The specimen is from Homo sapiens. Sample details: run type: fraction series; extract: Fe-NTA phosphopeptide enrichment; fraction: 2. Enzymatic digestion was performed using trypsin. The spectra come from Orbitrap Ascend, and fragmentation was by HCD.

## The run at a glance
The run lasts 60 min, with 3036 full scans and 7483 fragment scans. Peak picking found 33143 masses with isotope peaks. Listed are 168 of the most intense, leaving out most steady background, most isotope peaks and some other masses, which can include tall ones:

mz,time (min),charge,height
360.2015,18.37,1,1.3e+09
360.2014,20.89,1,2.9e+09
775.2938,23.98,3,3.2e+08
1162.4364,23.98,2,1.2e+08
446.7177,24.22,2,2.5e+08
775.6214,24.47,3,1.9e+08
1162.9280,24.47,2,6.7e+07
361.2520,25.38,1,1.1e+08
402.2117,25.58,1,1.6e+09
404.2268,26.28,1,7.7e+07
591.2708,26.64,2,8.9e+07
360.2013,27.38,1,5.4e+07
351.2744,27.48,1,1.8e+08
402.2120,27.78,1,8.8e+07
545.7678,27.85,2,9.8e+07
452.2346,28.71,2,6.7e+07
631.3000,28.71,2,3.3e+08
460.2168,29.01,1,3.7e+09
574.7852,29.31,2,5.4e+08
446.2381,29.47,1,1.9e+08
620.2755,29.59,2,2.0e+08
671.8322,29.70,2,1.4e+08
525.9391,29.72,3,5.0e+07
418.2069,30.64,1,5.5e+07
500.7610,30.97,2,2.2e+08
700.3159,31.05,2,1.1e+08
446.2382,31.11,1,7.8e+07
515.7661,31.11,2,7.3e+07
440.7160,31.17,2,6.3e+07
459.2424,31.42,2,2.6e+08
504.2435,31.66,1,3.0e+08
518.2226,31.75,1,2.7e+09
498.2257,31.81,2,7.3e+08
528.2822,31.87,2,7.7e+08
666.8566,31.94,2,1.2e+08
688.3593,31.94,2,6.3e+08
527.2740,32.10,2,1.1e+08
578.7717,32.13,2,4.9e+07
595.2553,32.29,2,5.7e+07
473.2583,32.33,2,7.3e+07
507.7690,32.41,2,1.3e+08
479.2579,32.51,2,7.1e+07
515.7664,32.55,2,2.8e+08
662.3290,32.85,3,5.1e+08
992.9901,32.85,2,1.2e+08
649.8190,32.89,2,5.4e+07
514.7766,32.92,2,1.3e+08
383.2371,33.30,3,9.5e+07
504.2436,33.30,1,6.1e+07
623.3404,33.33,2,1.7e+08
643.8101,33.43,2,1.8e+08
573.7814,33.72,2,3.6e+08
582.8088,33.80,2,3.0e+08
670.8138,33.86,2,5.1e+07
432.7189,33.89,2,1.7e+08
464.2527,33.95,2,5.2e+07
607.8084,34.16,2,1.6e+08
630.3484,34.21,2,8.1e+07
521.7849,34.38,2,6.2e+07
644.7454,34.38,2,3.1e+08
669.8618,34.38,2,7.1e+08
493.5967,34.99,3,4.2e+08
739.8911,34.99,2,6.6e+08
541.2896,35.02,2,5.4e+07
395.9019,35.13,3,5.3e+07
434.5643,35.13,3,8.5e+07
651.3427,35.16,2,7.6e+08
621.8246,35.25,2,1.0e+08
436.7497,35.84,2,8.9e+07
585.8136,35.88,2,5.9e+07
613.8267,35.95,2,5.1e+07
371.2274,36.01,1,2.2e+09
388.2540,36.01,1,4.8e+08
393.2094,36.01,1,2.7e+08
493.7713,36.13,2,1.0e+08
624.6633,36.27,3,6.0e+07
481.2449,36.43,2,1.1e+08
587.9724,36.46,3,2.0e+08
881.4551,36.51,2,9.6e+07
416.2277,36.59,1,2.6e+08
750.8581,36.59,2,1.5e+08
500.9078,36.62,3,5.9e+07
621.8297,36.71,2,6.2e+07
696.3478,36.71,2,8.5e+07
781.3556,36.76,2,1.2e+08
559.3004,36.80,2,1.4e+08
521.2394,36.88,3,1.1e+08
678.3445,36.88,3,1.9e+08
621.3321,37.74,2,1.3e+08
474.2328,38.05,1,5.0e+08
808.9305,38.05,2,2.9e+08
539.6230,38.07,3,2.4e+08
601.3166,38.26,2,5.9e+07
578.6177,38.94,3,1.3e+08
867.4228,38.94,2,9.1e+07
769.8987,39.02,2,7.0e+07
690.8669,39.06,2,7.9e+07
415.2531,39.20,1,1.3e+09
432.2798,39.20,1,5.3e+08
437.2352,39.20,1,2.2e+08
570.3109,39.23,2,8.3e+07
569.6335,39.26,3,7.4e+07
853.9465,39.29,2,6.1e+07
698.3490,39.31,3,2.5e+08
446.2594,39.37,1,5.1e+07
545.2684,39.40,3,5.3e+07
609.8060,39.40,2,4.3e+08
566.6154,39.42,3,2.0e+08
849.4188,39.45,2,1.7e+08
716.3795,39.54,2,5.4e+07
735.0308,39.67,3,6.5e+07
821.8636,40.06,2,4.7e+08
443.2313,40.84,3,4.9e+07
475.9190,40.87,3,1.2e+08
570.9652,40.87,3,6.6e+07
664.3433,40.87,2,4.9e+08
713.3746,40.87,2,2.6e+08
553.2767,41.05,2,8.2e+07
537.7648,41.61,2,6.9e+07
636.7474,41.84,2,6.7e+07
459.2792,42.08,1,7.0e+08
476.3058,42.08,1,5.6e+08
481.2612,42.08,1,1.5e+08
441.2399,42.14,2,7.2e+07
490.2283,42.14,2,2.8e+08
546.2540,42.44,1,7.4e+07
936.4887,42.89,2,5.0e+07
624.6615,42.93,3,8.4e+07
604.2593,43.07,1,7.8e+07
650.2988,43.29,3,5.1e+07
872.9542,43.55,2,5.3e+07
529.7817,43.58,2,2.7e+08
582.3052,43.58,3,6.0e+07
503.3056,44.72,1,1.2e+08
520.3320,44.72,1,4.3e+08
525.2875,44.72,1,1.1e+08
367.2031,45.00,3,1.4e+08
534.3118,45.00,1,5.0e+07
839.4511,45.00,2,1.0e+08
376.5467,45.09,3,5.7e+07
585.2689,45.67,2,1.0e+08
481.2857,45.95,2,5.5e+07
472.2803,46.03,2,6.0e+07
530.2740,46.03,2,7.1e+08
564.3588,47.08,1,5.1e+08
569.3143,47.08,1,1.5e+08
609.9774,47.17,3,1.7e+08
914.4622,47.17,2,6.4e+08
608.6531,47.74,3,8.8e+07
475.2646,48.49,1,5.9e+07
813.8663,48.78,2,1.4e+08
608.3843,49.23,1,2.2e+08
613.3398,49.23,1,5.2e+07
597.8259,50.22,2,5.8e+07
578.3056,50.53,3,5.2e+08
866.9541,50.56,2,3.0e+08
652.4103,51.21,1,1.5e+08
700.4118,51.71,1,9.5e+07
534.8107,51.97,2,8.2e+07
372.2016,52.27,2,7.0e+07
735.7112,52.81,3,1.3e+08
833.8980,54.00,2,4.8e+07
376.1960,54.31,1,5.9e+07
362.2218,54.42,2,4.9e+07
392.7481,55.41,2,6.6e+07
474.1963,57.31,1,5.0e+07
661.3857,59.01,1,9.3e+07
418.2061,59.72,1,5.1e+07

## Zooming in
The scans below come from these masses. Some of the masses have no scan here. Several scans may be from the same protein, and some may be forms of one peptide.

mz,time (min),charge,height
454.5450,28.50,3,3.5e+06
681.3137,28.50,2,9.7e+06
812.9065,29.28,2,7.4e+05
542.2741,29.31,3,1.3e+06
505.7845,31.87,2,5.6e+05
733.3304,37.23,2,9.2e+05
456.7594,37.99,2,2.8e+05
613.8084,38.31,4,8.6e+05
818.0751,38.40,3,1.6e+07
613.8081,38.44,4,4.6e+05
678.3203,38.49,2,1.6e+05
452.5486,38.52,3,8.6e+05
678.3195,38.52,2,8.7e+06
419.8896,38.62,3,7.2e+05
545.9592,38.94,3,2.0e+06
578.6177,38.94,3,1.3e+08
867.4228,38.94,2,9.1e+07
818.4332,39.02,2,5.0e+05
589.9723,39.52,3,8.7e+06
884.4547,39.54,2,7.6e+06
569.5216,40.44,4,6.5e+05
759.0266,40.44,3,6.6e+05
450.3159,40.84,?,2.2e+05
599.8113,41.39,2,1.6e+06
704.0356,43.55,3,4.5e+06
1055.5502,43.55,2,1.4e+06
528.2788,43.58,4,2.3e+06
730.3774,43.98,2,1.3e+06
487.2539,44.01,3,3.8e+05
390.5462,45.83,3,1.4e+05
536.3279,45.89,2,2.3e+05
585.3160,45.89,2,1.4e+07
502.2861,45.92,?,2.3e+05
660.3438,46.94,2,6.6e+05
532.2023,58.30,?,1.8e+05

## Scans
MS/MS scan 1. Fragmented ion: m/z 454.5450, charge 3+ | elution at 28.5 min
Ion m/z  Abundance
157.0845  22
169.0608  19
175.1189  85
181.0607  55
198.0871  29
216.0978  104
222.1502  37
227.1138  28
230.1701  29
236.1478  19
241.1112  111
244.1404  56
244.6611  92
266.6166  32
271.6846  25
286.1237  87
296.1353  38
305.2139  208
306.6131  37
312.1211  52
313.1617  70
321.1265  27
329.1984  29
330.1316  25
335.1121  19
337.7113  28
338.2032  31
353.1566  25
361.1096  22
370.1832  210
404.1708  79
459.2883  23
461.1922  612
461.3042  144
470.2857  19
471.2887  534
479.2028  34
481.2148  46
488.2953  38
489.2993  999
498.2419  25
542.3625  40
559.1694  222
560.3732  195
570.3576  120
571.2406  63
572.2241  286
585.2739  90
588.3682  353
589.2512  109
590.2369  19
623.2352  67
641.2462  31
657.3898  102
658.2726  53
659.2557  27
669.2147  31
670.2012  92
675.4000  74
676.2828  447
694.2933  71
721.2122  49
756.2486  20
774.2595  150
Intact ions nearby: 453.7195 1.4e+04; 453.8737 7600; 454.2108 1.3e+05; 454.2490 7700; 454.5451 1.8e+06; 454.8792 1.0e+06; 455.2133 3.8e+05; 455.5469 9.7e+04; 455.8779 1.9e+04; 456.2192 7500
Assignment: (+304.21)-PSVSQGC(+57.02)S(+79.97)R
Probability correct: 99%
Annotated peaks: {"175.12": "y(1)", "198.09": "int. SQ-H2O", "216.10": "int. SQ", "244.14": "y(2)-H3PO4", "305.21": "cleaved tag", "335.11": "y(5)-H2O++", "404.17": "y(3)-H3PO4", "461.19": "y(4)-H3PO4", "461.30": "a(2)", "471.29": "b(2)-H2O", "489.30": "b(2)", "559.17": "y(4)", "560.37": "a(3)", "570.36": "b(3)-H2O", "588.37": "b(3)", "589.25": "y(5)-H3PO4", "657.39": "b(4)-H2O", "669.21": "y(5)-H2O", "670.20": "y(5)-NH3", "675.40": "b(4)", "676.28": "y(6)-H3PO4", "756.25": "y(6)-H2O", "774.26": "y(6)"}

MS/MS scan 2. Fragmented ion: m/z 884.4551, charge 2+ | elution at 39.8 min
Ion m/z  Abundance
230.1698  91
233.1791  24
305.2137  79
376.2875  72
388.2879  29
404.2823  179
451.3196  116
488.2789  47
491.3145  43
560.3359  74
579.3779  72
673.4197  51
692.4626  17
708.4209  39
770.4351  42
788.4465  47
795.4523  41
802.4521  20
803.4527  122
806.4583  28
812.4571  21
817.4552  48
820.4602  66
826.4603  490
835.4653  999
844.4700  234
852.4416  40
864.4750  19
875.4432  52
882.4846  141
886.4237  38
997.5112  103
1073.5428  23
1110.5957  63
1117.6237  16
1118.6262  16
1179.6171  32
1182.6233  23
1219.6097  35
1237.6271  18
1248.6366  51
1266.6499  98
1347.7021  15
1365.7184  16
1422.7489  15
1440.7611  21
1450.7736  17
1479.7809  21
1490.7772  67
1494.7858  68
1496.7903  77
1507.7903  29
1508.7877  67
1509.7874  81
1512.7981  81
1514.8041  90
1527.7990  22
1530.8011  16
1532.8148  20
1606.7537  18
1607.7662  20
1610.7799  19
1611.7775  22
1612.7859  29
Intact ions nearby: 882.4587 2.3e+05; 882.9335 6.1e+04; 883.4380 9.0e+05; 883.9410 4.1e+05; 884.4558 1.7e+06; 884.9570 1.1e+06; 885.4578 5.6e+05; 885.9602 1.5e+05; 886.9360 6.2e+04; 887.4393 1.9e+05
Assignment: (+304.21)-VSS(+79.97)IDSSEQK(+304.21)
Probability correct: 99%
Annotated peaks: {"305.21": "cleaved tag", "376.29": "a(1)", "404.28": "b(1)", "451.32": "y(1)", "491.31": "b(2)", "560.34": "b(3)-H3PO4", "579.38": "y(2)", "673.42": "b(4)-H3PO4", "708.42": "y(3)", "788.45": "b(5)-H3PO4", "795.45": "y(4)", "835.47": "p-H3PO4++", "864.48": "y(5)-H2O", "875.44": "p-H2O++", "882.48": "y(5)", "886.42": "b(5)", "997.51": "y(6)", "1110.60": "y(7)", "1179.62": "y(8)-H3PO4", "1219.61": "b(9)-H3PO4", "1266.65": "y(9)-H3PO4"}

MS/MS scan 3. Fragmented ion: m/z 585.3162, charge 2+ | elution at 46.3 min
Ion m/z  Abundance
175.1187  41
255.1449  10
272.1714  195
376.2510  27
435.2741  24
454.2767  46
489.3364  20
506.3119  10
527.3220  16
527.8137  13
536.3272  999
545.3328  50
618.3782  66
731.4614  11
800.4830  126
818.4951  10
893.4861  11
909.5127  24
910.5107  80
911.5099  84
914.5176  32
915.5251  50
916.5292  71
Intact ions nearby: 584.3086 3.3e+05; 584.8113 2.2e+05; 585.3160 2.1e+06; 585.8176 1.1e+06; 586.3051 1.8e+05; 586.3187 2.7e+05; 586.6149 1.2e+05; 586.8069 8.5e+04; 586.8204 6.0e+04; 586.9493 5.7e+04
Assignment: (+304.21)-ALEIS(+79.97)PR
Probability correct: 99%
Annotated peaks: {"175.12": "y(1)", "255.14": "y(2)-NH3", "272.17": "y(2)", "376.25": "b(1)", "454.28": "y(4)-H3PO4", "489.34": "b(2)", "536.33": "p-H3PO4++", "618.38": "b(3)", "731.46": "b(4)", "800.48": "b(5)-H3PO4"}

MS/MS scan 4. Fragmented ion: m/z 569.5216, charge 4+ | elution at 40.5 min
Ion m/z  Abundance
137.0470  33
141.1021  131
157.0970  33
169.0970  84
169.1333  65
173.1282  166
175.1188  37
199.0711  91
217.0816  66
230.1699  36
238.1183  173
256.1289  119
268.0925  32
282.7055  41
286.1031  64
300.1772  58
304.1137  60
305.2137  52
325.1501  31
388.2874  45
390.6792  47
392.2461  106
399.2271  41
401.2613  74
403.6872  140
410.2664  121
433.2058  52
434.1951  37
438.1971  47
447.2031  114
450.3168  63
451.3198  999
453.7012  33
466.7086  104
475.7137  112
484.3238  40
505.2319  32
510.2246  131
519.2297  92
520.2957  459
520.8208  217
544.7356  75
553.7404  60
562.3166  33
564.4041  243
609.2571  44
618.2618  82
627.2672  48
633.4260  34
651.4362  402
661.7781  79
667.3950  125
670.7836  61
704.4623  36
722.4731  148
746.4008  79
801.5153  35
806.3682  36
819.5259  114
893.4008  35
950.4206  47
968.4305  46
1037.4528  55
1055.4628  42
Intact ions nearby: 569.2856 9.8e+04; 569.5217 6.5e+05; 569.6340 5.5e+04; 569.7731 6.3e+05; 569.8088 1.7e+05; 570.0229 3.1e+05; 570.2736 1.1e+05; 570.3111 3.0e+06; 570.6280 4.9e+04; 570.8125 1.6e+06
Assignment: (+304.21)-STS(+79.97)M(+15.99)DSGSSESPASLK(+304.21)
Probability correct: 25%
Lower-ranked matches: (+304.21)-STSM(+15.99)DS(+79.97)GSSESPASLK(+304.21) - 25%; (+304.21)-ST(+79.97)SM(+15.99)DSGSSESPASLK(+304.21) - 20%; (+304.21)-STSM(+15.99)DSGSSES(+79.97)PASLK(+304.21) - 15%; another sequence or form - 15%
Annotated peaks for the first candidate: {"238.12": "int. SPA-H2O", "256.13": "int. SPA", "282.71": "y(2)++", "286.10": "int. SSE-H2O", "304.11": "int. SSE", "305.21": "cleaved tag", "392.25": "b(1)", "401.26": "y(5)-H2O++", "410.27": "y(5)++", "451.32": "y(1)", "562.32": "b(3)-H3PO4", "564.40": "y(2)", "633.43": "y(3)-H2O", "651.44": "y(3)", "704.46": "y(4)-H2O", "722.47": "y(4)", "801.52": "y(5)-H2O", "819.53": "y(5)", "968.43": "b(7)-H3PO4", "1055.46": "b(8)-H3PO4"}

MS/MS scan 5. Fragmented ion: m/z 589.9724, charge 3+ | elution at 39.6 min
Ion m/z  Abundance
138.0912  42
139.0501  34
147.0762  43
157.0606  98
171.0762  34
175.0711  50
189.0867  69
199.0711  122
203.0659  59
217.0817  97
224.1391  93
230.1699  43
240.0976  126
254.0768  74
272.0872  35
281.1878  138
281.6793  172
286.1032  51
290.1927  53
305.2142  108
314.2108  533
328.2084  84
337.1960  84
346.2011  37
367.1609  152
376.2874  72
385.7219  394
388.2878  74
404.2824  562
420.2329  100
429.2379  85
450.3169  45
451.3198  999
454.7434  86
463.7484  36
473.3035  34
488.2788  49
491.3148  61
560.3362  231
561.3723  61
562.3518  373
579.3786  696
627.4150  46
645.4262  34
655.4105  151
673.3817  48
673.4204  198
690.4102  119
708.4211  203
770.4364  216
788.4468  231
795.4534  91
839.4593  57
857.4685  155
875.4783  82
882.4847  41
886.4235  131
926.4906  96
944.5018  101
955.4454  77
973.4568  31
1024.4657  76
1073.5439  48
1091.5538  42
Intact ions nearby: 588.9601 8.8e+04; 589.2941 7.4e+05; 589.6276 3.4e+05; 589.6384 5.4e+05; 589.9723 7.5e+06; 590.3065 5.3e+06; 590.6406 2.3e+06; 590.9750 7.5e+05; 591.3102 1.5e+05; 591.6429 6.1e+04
Same neutral mass as scan 2, in a different charge state and at about the same time. Recurring here: scan 2's b(1), b(2), b(5), y(1), y(2), y(3), y(4) and y(5).
Assignment: (+304.21)-VSS(+79.97)IDSSEQK(+304.21)
Probability correct: 98%
Annotated peaks: {"147.08": "int. SS-CO", "157.06": "int. SS-H2O", "175.07": "int. SS", "189.09": "int. SE-CO", "199.07": "int. SE-H2O", "203.07": "int. DS", "217.08": "int. SE", "281.68": "y(2)-NH3++", "290.19": "y(2)++", "305.21": "cleaved tag", "346.20": "y(3)-NH3++", "376.29": "a(1)", "404.28": "b(1)", "451.32": "y(1)", "473.30": "b(2)-H2O", "491.31": "b(2)", "560.34": "b(3)-H3PO4", "562.35": "y(2)-NH3", "579.38": "y(2)", "673.42": "b(4)-H3PO4", "690.41": "y(3)-H2O", "708.42": "y(3)", "788.45": "b(5)-H3PO4", "795.45": "y(4)", "875.48": "b(6)-H3PO4", "882.48": "y(5)", "886.42": "b(5)", "955.45": "b(6)-H2O", "973.46": "b(6)", "1091.55": "b(8)-H3PO4"}

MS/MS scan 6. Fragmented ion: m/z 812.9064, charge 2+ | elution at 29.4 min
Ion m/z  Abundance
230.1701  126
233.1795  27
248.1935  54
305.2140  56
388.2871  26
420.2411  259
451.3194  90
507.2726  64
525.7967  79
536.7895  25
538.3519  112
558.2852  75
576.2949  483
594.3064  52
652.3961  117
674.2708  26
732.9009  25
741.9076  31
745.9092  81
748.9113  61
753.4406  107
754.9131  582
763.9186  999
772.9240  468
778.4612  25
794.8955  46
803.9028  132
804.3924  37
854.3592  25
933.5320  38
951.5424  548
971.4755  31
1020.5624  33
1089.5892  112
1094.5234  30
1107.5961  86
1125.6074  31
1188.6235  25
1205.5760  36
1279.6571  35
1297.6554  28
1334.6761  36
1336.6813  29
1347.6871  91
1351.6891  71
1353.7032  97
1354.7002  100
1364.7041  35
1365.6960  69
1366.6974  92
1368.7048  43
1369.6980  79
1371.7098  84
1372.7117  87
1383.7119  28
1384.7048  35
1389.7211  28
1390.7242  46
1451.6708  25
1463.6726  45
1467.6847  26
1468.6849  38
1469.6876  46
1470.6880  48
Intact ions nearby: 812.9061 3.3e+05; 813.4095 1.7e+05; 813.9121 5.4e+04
Assignment: (+304.21)-DSS(+79.97)PTTNSK(+304.21)
Probability correct: 99%
Annotated peaks: {"305.21": "cleaved tag", "420.24": "b(1)", "451.32": "y(1)", "507.27": "b(2)", "538.35": "y(2)", "576.29": "b(3)-H3PO4", "652.40": "y(3)", "674.27": "b(3)", "753.44": "y(4)", "763.92": "p-H3PO4++", "803.90": "p-H2O++", "804.39": "p-NH3++", "854.36": "b(5)-H2O", "933.53": "y(6)-H2O", "951.54": "y(6)", "1020.56": "y(7)-H3PO4", "1107.60": "y(8)-H3PO4", "1205.58": "y(8)"}

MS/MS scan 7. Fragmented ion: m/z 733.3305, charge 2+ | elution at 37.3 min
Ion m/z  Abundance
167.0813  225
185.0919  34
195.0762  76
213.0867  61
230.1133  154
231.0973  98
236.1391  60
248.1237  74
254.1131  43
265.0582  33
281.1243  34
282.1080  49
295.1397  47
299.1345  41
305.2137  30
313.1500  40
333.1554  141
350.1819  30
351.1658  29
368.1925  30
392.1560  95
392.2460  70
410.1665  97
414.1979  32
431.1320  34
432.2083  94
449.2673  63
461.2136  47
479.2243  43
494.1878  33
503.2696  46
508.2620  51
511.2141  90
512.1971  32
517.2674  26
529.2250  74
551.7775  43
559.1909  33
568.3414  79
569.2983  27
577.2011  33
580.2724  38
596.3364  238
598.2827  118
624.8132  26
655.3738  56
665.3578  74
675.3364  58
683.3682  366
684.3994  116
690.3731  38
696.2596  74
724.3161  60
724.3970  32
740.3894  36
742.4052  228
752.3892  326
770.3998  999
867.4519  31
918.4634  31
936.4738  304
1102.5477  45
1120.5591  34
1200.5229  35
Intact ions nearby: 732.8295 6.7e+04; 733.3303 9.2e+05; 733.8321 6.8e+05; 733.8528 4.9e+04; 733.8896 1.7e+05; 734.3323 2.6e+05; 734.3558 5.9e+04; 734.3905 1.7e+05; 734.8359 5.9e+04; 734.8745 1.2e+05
Assignment: (+304.21)-SGFSSPS(+79.97)PSQT
Probability correct: 99%
Annotated peaks: {"167.08": "int. SP-H2O", "185.09": "int. SP", "230.11": "y(2)-H2O", "231.10": "y(2)-NH3", "248.12": "y(2)", "265.06": "int. PS(+79.97)", "295.14": "int. PSQ-H2O", "305.21": "cleaved tag", "313.15": "int. PSQ", "392.25": "b(1)", "414.20": "y(4)-H2O", "432.21": "y(4)", "449.27": "b(2)", "568.34": "a(3)", "577.20": "int. PS(+79.97)PSQ", "596.34": "b(3)", "598.28": "y(6)-H3PO4", "655.37": "a(4)", "665.36": "b(4)-H2O", "683.37": "b(4)", "696.26": "y(6)", "742.41": "a(5)", "752.39": "b(5)-H2O", "770.40": "b(5)", "867.45": "b(6)", "936.47": "b(7)-H3PO4", "1120.56": "b(9)-H3PO4", "1200.52": "b(9)-H2O"}

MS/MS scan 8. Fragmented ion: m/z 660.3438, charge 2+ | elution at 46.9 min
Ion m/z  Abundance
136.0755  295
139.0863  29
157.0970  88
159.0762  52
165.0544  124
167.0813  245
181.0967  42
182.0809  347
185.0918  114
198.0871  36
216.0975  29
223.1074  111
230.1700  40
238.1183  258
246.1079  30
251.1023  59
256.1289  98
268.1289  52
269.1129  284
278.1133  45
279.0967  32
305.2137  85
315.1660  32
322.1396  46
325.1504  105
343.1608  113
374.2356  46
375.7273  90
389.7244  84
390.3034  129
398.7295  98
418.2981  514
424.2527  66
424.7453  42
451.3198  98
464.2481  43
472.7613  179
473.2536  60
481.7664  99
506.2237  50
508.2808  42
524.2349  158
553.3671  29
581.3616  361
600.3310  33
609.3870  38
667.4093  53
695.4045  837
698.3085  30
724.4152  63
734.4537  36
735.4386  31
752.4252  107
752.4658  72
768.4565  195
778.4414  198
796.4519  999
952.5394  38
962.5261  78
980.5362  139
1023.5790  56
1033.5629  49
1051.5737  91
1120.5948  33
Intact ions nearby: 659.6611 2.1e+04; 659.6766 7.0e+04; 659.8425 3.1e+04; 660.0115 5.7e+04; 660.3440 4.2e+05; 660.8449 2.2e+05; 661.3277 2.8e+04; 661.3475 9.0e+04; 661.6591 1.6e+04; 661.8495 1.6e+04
Assignment: (+304.21)-IYNTPSASY
Probability correct: 99%
Annotated peaks: {"136.08": "imm. Y", "157.10": "int. PS-CO", "159.08": "int. SA", "167.08": "int. PS-H2O", "182.08": "y(1)", "185.09": "int. PS", "198.09": "int. NT-H2O", "216.10": "int. NT", "238.12": "int. PSA-H2O", "246.11": "int. SAS", "251.10": "y(2)-H2O", "256.13": "int. PSA", "269.11": "y(2)", "278.11": "int. YN", "305.21": "cleaved tag", "322.14": "y(3)-H2O", "343.16": "int. PSAS", "390.30": "a(1)", "418.30": "b(1)", "506.22": "y(5)-H2O", "524.23": "y(5)", "553.37": "a(2)", "581.36": "b(2)", "667.41": "a(3)", "695.40": "b(3)", "768.46": "a(4)", "778.44": "b(4)-H2O", "796.45": "b(4)", "952.54": "a(6)", "962.53": "b(6)-H2O", "980.54": "b(6)", "1023.58": "a(7)", "1033.56": "b(7)-H2O", "1051.57": "b(7)", "1120.59": "b(8)-H2O"}

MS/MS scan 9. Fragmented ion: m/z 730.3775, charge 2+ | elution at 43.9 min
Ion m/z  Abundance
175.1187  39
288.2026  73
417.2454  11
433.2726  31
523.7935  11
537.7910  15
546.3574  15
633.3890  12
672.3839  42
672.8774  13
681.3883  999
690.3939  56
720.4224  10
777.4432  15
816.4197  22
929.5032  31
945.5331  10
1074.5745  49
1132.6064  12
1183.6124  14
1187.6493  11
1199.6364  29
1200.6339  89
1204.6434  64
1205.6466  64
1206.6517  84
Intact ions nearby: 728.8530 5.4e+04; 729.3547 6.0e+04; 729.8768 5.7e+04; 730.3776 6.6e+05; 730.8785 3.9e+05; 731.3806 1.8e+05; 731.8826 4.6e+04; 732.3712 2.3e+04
Assignment: (+304.21)-QLSSGVS(+79.97)EIR
Probability correct: 98%
Annotated peaks: {"175.12": "y(1)", "288.20": "y(2)", "417.25": "y(3)", "433.27": "b(1)", "546.36": "b(2)", "633.39": "b(3)", "681.39": "p-H3PO4++", "720.42": "b(4)", "777.44": "b(5)", "816.42": "y(8)-H3PO4", "929.50": "y(9)-H3PO4", "945.53": "b(7)-H3PO4", "1074.57": "b(8)-H3PO4", "1187.65": "b(9)-H3PO4"}

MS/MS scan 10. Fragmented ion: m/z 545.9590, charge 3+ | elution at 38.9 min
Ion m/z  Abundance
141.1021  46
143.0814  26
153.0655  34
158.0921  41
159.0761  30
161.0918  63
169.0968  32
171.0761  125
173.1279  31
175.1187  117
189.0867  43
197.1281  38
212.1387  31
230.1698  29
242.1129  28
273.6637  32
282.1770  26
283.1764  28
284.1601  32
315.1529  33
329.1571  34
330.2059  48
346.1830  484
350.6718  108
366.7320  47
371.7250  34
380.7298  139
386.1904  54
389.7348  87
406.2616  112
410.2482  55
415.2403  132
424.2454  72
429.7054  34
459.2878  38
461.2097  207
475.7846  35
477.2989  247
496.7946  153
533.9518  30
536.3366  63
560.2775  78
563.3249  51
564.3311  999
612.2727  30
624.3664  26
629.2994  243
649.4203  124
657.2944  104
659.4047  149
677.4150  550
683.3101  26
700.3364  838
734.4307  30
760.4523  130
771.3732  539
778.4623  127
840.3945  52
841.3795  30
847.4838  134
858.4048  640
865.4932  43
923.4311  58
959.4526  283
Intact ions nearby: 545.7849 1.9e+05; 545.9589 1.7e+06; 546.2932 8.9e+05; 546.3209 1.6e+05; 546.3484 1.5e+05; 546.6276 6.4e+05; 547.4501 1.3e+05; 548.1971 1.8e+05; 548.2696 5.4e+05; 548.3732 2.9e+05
Assignment: (+304.21)-TASLTSAAS(-18.01)VDGNR
Probability correct: 90%
Annotated peaks: {"141.10": "int. S(-18.01)V-CO", "143.08": "int. AA", "158.09": "y(1)-NH3", "159.08": "int. AS", "161.09": "int. TS-CO", "169.10": "int. S(-18.01)V", "171.08": "int. TS-H2O", "175.12": "y(1)", "189.09": "int. TS", "315.15": "y(6)++", "329.16": "y(3)-NH3", "346.18": "y(3)", "350.67": "y(7)++", "386.19": "y(8)++", "406.26": "b(1)", "429.71": "y(9)++", "459.29": "b(2)-H2O", "461.21": "y(4)", "477.30": "b(2)", "536.34": "a(3)", "560.28": "y(5)", "564.33": "b(3)", "612.27": "y(6)-NH3", "629.30": "y(6)", "649.42": "a(4)", "659.40": "b(4)-H2O", "677.42": "b(4)", "683.31": "y(7)-NH3", "700.34": "y(7)", "760.45": "b(5)-H2O", "771.37": "y(8)", "778.46": "b(5)", "840.39": "y(9)-H2O", "841.38": "y(9)-NH3", "847.48": "b(6)-H2O", "858.40": "y(9)", "865.49": "b(6)", "959.45": "y(10)"}

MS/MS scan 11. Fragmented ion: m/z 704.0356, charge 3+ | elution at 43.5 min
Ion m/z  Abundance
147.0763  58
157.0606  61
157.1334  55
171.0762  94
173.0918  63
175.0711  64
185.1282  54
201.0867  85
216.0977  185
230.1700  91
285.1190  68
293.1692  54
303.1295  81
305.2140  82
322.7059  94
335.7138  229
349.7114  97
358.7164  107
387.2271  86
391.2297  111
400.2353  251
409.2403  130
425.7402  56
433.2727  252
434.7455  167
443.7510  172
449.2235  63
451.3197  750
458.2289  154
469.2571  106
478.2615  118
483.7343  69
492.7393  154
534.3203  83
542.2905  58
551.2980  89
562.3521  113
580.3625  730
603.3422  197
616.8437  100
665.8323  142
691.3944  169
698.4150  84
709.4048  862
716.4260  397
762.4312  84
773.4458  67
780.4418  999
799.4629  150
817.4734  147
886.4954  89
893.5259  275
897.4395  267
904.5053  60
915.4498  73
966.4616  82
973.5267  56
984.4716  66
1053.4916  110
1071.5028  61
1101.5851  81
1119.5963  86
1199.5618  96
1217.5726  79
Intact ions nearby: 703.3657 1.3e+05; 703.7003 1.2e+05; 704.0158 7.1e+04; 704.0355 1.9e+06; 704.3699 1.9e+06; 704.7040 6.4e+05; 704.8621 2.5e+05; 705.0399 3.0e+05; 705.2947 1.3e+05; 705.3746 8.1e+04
Assignment: (+304.21)-QTS(+79.97)LTSSQLAEEK(+304.21)
Probability correct: 98%
Annotated peaks: {"147.08": "int. SS-CO", "157.06": "int. SS-H2O", "157.13": "int. LA-CO", "173.09": "int. AE-CO", "175.07": "int. SS", "185.13": "int. LA", "201.09": "int. AE", "216.10": "int. SQ", "285.12": "int. SSQ-H2O", "303.13": "int. SSQ", "305.21": "cleaved tag", "433.27": "b(1)", "451.32": "y(1)", "534.32": "b(2)", "562.35": "y(2)-H2O", "580.36": "y(2)", "603.34": "b(3)-H3PO4", "691.39": "y(3)-H2O", "709.40": "y(3)", "716.43": "b(4)-H3PO4", "762.43": "y(4)-H2O", "780.44": "y(4)", "817.47": "b(5)-H3PO4", "893.53": "y(5)", "897.44": "b(5)-H2O", "904.51": "b(6)-H3PO4", "915.45": "b(5)", "984.47": "b(6)-H2O", "1071.50": "b(7)-H2O", "1119.60": "b(8)-H3PO4", "1199.56": "b(8)-H2O", "1217.57": "b(8)"}

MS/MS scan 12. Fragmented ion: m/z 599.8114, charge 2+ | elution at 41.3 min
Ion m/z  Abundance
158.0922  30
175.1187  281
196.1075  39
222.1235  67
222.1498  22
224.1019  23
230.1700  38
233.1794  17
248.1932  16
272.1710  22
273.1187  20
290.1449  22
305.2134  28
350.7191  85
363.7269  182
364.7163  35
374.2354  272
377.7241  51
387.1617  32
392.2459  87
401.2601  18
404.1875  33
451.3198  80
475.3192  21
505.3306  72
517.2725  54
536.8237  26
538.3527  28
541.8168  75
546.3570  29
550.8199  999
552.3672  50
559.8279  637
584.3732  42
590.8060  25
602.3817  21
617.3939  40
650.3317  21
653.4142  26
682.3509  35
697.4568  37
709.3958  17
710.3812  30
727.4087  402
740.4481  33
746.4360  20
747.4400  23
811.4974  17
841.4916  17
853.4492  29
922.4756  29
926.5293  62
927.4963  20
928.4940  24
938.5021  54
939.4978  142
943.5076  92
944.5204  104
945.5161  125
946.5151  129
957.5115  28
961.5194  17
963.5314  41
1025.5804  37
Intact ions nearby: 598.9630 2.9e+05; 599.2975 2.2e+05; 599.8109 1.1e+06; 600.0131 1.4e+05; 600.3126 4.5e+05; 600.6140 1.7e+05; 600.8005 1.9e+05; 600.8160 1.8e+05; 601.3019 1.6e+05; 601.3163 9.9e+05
Assignment: (+304.21)-S(+79.97)PLLNDR
Probability correct: 99%
Annotated peaks: {"158.09": "y(1)-NH3", "175.12": "y(1)", "273.12": "y(2)-NH3", "290.14": "y(2)", "305.21": "cleaved tag", "387.16": "y(3)-NH3", "404.19": "y(3)", "517.27": "y(4)", "550.82": "p-H3PO4++", "584.37": "b(3)-H3PO4", "590.81": "p-H2O++", "682.35": "b(3)", "697.46": "b(4)-H3PO4", "709.40": "y(6)-H2O", "710.38": "y(6)-NH3", "727.41": "y(6)", "811.50": "b(5)-H3PO4", "926.53": "b(6)-H3PO4"}

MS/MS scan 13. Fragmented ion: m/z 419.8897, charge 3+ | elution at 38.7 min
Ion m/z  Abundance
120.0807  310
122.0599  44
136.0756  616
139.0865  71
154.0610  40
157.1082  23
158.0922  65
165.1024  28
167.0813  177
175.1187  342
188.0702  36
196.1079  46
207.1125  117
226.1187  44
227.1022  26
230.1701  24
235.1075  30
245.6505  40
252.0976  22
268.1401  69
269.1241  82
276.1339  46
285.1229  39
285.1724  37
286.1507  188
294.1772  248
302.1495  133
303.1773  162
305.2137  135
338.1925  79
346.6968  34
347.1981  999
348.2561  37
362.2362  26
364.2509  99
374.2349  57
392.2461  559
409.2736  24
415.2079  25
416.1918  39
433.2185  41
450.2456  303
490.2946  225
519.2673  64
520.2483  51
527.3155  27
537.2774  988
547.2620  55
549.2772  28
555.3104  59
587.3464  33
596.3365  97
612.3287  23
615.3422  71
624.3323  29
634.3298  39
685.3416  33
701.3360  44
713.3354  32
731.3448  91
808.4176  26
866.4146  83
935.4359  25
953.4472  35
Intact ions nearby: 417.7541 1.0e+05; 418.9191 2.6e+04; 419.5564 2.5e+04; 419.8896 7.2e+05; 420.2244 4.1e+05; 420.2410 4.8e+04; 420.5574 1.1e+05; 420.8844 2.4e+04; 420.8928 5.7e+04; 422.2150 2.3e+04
Assignment: (+304.21)-SYS(-18.01)PSFQR
Probability correct: 90%
Annotated peaks: {"120.08": "imm. F", "136.08": "imm. Y", "139.09": "int. S(-18.01)P-CO", "157.11": "y(1)-H2O", "158.09": "y(1)-NH3", "167.08": "int. S(-18.01)P", "175.12": "y(1)", "207.11": "int. SF-CO", "235.11": "int. SF", "276.13": "int. FQ", "286.15": "y(2)-NH3", "303.18": "y(2)", "305.21": "cleaved tag", "364.25": "a(1)", "392.25": "b(1)", "433.22": "y(3)-NH3", "450.25": "y(3)", "519.27": "y(4)-H2O", "520.25": "y(4)-NH3", "527.32": "a(2)", "537.28": "y(4)", "555.31": "b(2)", "596.34": "a(3)", "624.33": "b(3)", "634.33": "y(5)", "685.34": "y(6)-H2O", "808.42": "b(5)", "866.41": "y(7)"}

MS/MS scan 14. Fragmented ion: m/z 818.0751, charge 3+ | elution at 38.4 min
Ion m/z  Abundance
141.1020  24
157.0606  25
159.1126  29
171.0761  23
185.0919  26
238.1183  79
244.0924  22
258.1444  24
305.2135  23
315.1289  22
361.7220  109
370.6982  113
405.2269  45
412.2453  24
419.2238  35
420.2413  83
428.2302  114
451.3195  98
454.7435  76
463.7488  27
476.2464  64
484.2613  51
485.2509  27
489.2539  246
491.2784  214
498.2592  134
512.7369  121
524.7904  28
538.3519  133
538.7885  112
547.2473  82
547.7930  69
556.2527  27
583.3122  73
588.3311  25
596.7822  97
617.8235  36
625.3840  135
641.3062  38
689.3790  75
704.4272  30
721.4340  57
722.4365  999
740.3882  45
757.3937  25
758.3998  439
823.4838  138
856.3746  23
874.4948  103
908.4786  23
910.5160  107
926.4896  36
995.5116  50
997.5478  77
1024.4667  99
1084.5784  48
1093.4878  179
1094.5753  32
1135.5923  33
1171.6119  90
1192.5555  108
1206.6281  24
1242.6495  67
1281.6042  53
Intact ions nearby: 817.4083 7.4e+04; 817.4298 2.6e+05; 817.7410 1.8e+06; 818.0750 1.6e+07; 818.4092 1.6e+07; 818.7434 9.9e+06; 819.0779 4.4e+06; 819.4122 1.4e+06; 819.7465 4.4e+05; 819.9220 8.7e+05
Assignment: (+304.21)-DAPTS(+79.97)PASVASSSSTPSSK(+304.21)
Probability correct: 98%
Annotated peaks: {"185.09": "int. PS", "258.14": "int. ASV", "305.21": "cleaved tag", "361.72": "y(4)++", "412.25": "y(5)++", "420.24": "b(1)", "451.32": "y(1)", "491.28": "b(2)", "538.35": "y(2)", "588.33": "b(3)", "625.38": "y(3)", "689.38": "b(4)", "704.43": "y(4)-H2O", "722.44": "y(4)", "758.40": "b(5)-H3PO4", "823.48": "y(5)", "856.37": "b(5)", "910.52": "y(6)", "926.49": "b(7)-H3PO4", "997.55": "y(7)", "1024.47": "b(7)", "1084.58": "y(8)", "1093.49": "b(8)-H2O", "1171.61": "y(9)", "1192.56": "b(9)-H2O", "1242.65": "y(10)", "1281.60": "b(10)"}

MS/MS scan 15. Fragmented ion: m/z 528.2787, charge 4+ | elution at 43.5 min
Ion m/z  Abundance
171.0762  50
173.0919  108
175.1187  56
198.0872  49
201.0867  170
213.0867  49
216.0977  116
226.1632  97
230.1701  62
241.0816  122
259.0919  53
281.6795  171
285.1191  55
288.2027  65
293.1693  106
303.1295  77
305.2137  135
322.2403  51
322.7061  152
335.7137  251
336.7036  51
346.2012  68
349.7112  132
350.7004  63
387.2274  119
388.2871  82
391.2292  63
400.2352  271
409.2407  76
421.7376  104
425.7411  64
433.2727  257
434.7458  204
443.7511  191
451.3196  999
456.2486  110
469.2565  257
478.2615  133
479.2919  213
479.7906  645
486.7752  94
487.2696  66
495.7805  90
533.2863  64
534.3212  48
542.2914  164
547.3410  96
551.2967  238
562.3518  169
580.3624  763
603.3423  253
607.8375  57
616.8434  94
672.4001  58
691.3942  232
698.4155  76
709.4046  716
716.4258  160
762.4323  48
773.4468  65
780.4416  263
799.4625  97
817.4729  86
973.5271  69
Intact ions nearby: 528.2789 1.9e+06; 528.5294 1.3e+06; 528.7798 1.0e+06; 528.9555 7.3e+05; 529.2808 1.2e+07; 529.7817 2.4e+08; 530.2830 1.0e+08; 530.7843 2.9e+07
The same neutral mass as scan 11, at another charge and at about the same time. The peaks in common include scan 11's b(1), b(2), y(1), y(2), y(3) and y(4).
Assignment: (+304.21)-QTS(+79.97)LTSSQLAEEK(+304.21)
Probability correct: 90%
Annotated peaks: {"173.09": "int. AE-CO", "198.09": "int. SQ-H2O", "201.09": "int. AE", "216.10": "int. SQ", "226.16": "y(1)++", "241.08": "int. EE-H2O", "259.09": "int. EE", "281.68": "y(2)-H2O++", "285.12": "int. SSQ-H2O", "303.13": "int. SSQ", "305.21": "cleaved tag", "346.20": "y(3)-H2O++", "433.27": "b(1)", "451.32": "y(1)", "534.32": "b(2)", "562.35": "y(2)-H2O", "580.36": "y(2)", "603.34": "b(3)-H3PO4", "691.39": "y(3)-H2O", "709.40": "y(3)", "716.43": "b(4)-H3PO4", "762.43": "y(4)-H2O", "780.44": "y(4)", "817.47": "b(5)-H3PO4"}

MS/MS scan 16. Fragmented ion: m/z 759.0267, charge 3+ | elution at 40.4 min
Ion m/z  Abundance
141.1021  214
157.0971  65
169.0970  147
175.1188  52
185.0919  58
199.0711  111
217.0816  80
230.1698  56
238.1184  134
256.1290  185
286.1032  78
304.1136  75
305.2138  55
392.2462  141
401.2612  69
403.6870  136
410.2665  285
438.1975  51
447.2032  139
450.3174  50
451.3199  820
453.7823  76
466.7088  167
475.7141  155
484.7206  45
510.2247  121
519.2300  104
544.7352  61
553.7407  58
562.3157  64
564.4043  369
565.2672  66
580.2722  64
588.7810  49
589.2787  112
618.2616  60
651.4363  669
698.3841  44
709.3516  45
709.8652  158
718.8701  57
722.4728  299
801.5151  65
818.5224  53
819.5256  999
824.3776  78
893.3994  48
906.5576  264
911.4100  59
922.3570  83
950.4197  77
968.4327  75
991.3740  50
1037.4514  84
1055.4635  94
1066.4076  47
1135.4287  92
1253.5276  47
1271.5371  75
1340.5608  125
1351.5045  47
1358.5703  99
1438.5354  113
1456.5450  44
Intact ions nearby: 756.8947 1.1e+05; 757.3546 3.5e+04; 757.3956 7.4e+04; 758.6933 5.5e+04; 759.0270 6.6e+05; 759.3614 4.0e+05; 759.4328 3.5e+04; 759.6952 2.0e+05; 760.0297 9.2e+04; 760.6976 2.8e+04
Assignment: (+304.21)-STS(+79.97)M(+15.99)DSGSSESPASLK(+304.21)
Probability correct: 65%
Lower-ranked matches: (+304.21)-ST(+79.97)SM(+15.99)DSGSSESPASLK(+304.21) - 35%
Annotated peaks for the first candidate: {"141.10": "int. PA-CO", "157.10": "int. SP-CO", "169.10": "int. PA", "185.09": "int. SP", "199.07": "int. SE-H2O", "217.08": "int. SE", "238.12": "int. SPA-H2O", "256.13": "int. SPA", "286.10": "int. SSE-H2O", "304.11": "int. SSE", "305.21": "cleaved tag", "392.25": "b(1)", "401.26": "y(5)-H2O++", "410.27": "y(5)++", "451.32": "y(1)", "453.78": "y(6)++", "562.32": "b(3)-H3PO4", "564.40": "y(2)", "651.44": "y(3)", "709.35": "b(4)-H3PO4", "722.47": "y(4)", "801.52": "y(5)-H2O", "819.53": "y(5)", "824.38": "b(5)-H3PO4", "906.56": "y(6)", "911.41": "b(6)-H3PO4", "922.36": "b(5)", "968.43": "b(7)-H3PO4", "991.37": "b(6)-H2O", "1055.46": "b(8)-H3PO4", "1066.41": "b(7)", "1135.43": "b(8)-H2O", "1271.54": "b(10)-H3PO4", "1351.50": "b(10)-H2O", "1358.57": "b(11)-H3PO4", "1438.54": "b(11)-H2O", "1456.55": "b(11)"}

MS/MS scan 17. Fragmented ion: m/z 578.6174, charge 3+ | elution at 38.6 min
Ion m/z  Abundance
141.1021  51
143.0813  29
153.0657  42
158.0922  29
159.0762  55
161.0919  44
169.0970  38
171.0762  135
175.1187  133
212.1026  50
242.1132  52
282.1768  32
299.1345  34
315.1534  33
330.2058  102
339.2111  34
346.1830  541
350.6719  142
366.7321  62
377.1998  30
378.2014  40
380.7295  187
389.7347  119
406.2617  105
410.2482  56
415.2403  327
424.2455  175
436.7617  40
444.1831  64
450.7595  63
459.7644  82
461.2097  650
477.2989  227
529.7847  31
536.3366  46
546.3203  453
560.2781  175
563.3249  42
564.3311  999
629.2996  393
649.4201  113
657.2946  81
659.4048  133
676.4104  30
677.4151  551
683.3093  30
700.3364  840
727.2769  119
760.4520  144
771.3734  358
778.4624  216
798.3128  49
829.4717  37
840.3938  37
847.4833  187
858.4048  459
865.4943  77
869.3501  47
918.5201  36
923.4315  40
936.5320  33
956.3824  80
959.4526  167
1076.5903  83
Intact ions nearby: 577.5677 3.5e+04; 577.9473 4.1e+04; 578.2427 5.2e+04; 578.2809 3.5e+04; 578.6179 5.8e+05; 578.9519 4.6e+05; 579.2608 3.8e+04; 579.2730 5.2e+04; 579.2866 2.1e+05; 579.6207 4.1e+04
Compared with scan 10, this peptide measures about 97.98 Da heavier. The peaks in common include scan 10's b(3), b(4), b(5), b(6), y(1), y(3), y(4) and y(5). Shifted by that mass: scan 10's y(6) to 727.28, y(7) to 798.31, y(8) to 869.35, y(9) to 956.38.
Assignment: (+304.21)-TASLTSAAS(+79.97)VDGNR
Probability correct: 99%
Annotated peaks: {"143.08": "int. AA", "158.09": "y(1)-NH3", "159.08": "int. AS", "175.12": "y(1)", "315.15": "y(6)-H3PO4++", "346.18": "y(3)", "350.67": "y(7)-H3PO4++", "406.26": "b(1)", "444.18": "y(4)-NH3", "461.21": "y(4)", "477.30": "b(2)", "536.34": "a(3)", "546.32": "b(3)-H2O", "560.28": "y(5)", "564.33": "b(3)", "629.30": "y(6)-H3PO4", "649.42": "a(4)", "659.40": "b(4)-H2O", "677.42": "b(4)", "700.34": "y(7)-H3PO4", "727.28": "y(6)", "760.45": "b(5)-H2O", "771.37": "y(8)-H3PO4", "778.46": "b(5)", "798.31": "y(7)", "847.48": "b(6)-H2O", "858.40": "y(9)-H3PO4", "865.49": "b(6)", "869.35": "y(8)", "918.52": "b(7)-H2O", "936.53": "b(7)", "956.38": "y(9)", "959.45": "y(10)-H3PO4", "1076.59": "b(9)-H3PO4"}

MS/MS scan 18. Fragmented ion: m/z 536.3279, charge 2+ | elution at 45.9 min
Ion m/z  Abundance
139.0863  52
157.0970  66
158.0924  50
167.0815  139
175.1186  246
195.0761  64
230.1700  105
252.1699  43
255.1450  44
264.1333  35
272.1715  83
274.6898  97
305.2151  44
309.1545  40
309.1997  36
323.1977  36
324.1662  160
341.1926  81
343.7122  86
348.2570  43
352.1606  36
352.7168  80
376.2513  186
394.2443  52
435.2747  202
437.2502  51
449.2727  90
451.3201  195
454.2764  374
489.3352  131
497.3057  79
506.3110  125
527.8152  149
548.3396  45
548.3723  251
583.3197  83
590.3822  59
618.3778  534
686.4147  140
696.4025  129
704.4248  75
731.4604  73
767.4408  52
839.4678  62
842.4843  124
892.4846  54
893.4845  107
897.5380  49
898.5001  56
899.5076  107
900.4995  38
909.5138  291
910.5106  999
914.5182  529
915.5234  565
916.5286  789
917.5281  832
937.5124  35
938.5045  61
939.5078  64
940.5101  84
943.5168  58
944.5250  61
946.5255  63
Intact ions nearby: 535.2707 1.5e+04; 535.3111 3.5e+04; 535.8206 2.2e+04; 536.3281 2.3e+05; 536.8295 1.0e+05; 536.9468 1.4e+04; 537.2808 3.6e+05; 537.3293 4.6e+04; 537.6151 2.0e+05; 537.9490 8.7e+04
Relative to scan 3, the neutral mass is about 97.98 Da lighter. Shared peaks include that scan's b(1), b(2), b(3), b(4), y(1) and y(2).
Assignment: (+304.21)-ALEIS(-18.01)PR
Probability correct: 90%
Annotated peaks: {"158.09": "y(1)-NH3", "175.12": "y(1)", "255.15": "y(2)-NH3", "272.17": "y(2)", "305.22": "cleaved tag", "324.17": "y(3)-NH3", "341.19": "y(3)", "348.26": "a(1)", "376.25": "b(1)", "437.25": "y(4)-NH3", "454.28": "y(4)", "489.34": "b(2)", "527.82": "p-NH3++", "583.32": "y(5)", "590.38": "a(3)", "618.38": "b(3)", "696.40": "y(6)", "731.46": "b(4)", "897.54": "b(6)"}

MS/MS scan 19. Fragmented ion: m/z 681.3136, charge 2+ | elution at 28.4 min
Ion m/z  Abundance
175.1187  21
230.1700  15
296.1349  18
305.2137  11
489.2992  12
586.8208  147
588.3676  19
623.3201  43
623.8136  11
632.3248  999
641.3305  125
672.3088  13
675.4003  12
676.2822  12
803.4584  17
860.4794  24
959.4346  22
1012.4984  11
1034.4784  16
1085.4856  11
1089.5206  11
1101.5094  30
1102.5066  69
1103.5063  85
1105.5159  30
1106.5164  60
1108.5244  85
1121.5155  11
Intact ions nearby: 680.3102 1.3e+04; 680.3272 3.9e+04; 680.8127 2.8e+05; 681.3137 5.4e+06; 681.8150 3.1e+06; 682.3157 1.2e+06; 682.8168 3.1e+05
Same neutral mass as scan 1, in a different charge state and at about the same time. Shared peaks include scan 1's b(2), b(3), b(4) and y(1).
Assignment: (+304.21)-PSVSQGC(+57.02)S(+79.97)R
Probability correct: 90%
Annotated peaks: {"175.12": "y(1)", "305.21": "cleaved tag", "489.30": "b(2)", "588.37": "b(3)", "632.32": "p-H3PO4++", "672.31": "p-H2O++", "675.40": "b(4)", "676.28": "y(6)-H3PO4", "803.46": "b(5)", "860.48": "b(6)"}

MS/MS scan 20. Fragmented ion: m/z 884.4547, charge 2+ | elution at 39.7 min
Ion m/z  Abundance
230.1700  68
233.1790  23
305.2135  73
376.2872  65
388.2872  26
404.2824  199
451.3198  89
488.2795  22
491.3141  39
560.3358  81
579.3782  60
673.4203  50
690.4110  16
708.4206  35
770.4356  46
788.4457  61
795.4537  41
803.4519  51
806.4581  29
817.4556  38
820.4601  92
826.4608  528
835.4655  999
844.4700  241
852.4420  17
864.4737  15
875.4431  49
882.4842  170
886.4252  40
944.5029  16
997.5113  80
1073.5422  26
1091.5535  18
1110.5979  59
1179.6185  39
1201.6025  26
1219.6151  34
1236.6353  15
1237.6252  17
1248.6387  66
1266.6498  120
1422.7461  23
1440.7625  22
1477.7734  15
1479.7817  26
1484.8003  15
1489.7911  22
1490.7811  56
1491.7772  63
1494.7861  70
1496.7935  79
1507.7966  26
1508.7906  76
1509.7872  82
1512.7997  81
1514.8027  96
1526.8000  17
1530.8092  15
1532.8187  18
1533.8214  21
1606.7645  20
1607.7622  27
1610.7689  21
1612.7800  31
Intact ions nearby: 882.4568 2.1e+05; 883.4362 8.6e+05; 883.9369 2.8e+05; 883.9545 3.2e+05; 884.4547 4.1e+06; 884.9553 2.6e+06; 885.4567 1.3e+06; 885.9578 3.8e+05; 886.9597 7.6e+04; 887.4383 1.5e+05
Same neutral mass as scan 5, in a different charge state and at about the same time. Recurring here: that scan's b(1), b(2), b(5), y(1), y(2), y(3), y(4) and y(5).
Assignment: (+304.21)-VSS(+79.97)IDSSEQK(+304.21)
Probability correct: 99%
Annotated peaks: {"305.21": "cleaved tag", "376.29": "a(1)", "404.28": "b(1)", "451.32": "y(1)", "491.31": "b(2)", "560.34": "b(3)-H3PO4", "579.38": "y(2)", "673.42": "b(4)-H3PO4", "690.41": "y(3)-H2O", "708.42": "y(3)", "788.45": "b(5)-H3PO4", "795.45": "y(4)", "835.47": "p-H3PO4++", "864.47": "y(5)-H2O", "875.44": "p-H2O++", "882.48": "y(5)", "886.43": "b(5)", "997.51": "y(6)", "1091.55": "b(8)-H3PO4", "1110.60": "y(7)", "1179.62": "y(8)-H3PO4", "1219.62": "b(9)-H3PO4", "1266.65": "y(9)-H3PO4"}

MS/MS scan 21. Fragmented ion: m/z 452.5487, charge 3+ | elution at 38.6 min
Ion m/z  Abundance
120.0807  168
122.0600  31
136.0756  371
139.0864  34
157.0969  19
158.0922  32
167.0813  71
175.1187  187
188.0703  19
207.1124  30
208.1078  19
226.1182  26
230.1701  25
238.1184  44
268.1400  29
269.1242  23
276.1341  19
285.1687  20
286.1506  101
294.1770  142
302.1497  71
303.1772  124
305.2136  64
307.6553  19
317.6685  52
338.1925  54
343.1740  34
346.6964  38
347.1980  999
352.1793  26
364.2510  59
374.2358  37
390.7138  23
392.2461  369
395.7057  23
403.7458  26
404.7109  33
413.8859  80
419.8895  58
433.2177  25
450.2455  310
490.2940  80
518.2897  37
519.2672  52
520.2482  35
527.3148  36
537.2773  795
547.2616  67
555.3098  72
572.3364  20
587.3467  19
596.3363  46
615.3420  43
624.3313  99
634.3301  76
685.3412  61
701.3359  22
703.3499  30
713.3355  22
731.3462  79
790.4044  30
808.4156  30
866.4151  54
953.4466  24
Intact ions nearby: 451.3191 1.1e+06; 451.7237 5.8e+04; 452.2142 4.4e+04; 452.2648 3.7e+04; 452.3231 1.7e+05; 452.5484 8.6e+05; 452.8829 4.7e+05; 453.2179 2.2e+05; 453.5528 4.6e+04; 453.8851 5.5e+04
Relative to scan 13, the neutral mass is about 97.98 Da heavier. The peaks in common include scan 13's b(1), b(2), y(1), y(2), y(3), y(4) and y(5).
Assignment: (+304.21)-SYS(+79.97)PSFQR
Probability correct: 99%
Annotated peaks: {"120.08": "imm. F", "136.08": "imm. Y", "158.09": "y(1)-NH3", "175.12": "y(1)", "276.13": "int. FQ", "285.17": "y(2)-H2O", "286.15": "y(2)-NH3", "303.18": "y(2)", "305.21": "cleaved tag", "317.67": "y(5)++", "352.18": "y(6)-H3PO4++", "364.25": "a(1)", "392.25": "b(1)", "419.89": "p-H3PO4+++", "433.22": "y(3)-NH3", "450.25": "y(3)", "519.27": "y(4)-H2O", "520.25": "y(4)-NH3", "527.31": "a(2)", "537.28": "y(4)", "555.31": "b(2)", "624.33": "b(3)-H3PO4", "634.33": "y(5)", "703.35": "y(6)-H3PO4", "808.42": "b(5)-H3PO4", "866.42": "y(7)-H3PO4"}

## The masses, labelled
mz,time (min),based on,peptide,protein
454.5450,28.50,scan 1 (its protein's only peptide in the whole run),(+304.21)-PSVSQGC(+57.02)S(+79.97)R,CLASP2 (rests on one peptide)
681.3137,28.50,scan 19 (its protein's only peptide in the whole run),(+304.21)-PSVSQGC(+57.02)S(+79.97)R,CLASP2 (rests on one peptide)
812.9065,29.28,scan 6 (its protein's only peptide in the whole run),(+304.21)-DSS(+79.97)PTTNSK(+304.21),EIF4ENIF1 (rests on one peptide)
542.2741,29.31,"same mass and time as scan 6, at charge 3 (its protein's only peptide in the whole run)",(+304.21)-DSS(+79.97)PTTNSK(+304.21),EIF4ENIF1 (rests on one peptide)
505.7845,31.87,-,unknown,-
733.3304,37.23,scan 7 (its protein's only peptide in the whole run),(+304.21)-SGFSSPS(+79.97)PSQT,NFIA (rests on one peptide)
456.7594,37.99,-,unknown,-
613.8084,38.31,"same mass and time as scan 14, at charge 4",(+304.21)-DAPTS(+79.97)PASVASSSSTPSSK(+304.21),TLE3
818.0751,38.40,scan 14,(+304.21)-DAPTS(+79.97)PASVASSSSTPSSK(+304.21),TLE3
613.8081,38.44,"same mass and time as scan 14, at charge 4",(+304.21)-DAPTS(+79.97)PASVASSSSTPSSK(+304.21),TLE3
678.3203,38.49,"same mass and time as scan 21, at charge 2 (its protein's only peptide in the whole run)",(+304.21)-SYS(+79.97)PSFQR,ARHGAP23 (rests on one peptide)
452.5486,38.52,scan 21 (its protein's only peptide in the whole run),(+304.21)-SYS(+79.97)PSFQR,ARHGAP23 (rests on one peptide)
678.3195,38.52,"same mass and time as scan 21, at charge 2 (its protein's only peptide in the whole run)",(+304.21)-SYS(+79.97)PSFQR,ARHGAP23 (rests on one peptide)
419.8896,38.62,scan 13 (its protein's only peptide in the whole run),(+304.21)-SYS(-18.01)PSFQR,ARHGAP23 (rests on one peptide)
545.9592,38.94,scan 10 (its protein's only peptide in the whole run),(+304.21)-TASLTSAAS(-18.01)VDGNR,NDRG2 (rests on one peptide)
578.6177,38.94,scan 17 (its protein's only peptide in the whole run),(+304.21)-TASLTSAAS(+79.97)VDGNR,NDRG2 (rests on one peptide)
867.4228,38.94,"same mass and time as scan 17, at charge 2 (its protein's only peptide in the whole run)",(+304.21)-TASLTSAAS(+79.97)VDGNR,NDRG2 (rests on one peptide)
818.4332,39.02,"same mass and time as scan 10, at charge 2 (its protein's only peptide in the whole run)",(+304.21)-TASLTSAAS(-18.01)VDGNR,NDRG2 (rests on one peptide)
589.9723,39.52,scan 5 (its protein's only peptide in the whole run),(+304.21)-VSS(+79.97)IDSSEQK(+304.21),ARHGAP12 (rests on one peptide)
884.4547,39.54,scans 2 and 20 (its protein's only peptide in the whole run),(+304.21)-VSS(+79.97)IDSSEQK(+304.21),ARHGAP12 (rests on one peptide)
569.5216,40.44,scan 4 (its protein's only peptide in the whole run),(+304.21)-STS(+79.97)M(+15.99)DSGSSESPASLK(+304.21) (site uncertain),ITSN1 (rests on one peptide)
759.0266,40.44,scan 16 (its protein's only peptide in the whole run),(+304.21)-STS(+79.97)M(+15.99)DSGSSESPASLK(+304.21) (site uncertain),ITSN1 (rests on one peptide)
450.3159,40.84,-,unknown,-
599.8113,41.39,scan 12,(+304.21)-S(+79.97)PLLNDR,PRP4K
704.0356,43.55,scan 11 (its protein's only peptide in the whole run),(+304.21)-QTS(+79.97)LTSSQLAEEK(+304.21),AMOTL1 (rests on one peptide)
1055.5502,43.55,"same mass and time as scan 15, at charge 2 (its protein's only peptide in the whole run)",(+304.21)-QTS(+79.97)LTSSQLAEEK(+304.21),AMOTL1 (rests on one peptide)
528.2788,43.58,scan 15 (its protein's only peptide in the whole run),(+304.21)-QTS(+79.97)LTSSQLAEEK(+304.21),AMOTL1 (rests on one peptide)
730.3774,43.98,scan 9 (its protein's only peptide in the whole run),(+304.21)-QLSSGVS(+79.97)EIR,HSPB1 (rests on one peptide)
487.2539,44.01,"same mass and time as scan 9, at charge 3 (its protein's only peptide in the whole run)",(+304.21)-QLSSGVS(+79.97)EIR,HSPB1 (rests on one peptide)
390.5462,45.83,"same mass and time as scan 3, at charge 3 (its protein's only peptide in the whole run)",(+304.21)-ALEIS(+79.97)PR,SLX4 (rests on one peptide)
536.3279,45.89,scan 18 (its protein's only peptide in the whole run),(+304.21)-ALEIS(-18.01)PR,SLX4 (rests on one peptide)
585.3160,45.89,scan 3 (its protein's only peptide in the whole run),(+304.21)-ALEIS(+79.97)PR,SLX4 (rests on one peptide)
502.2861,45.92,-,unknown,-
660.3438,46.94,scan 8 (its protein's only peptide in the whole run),(+304.21)-IYNTPSASY,NCAM1 (rests on one peptide)
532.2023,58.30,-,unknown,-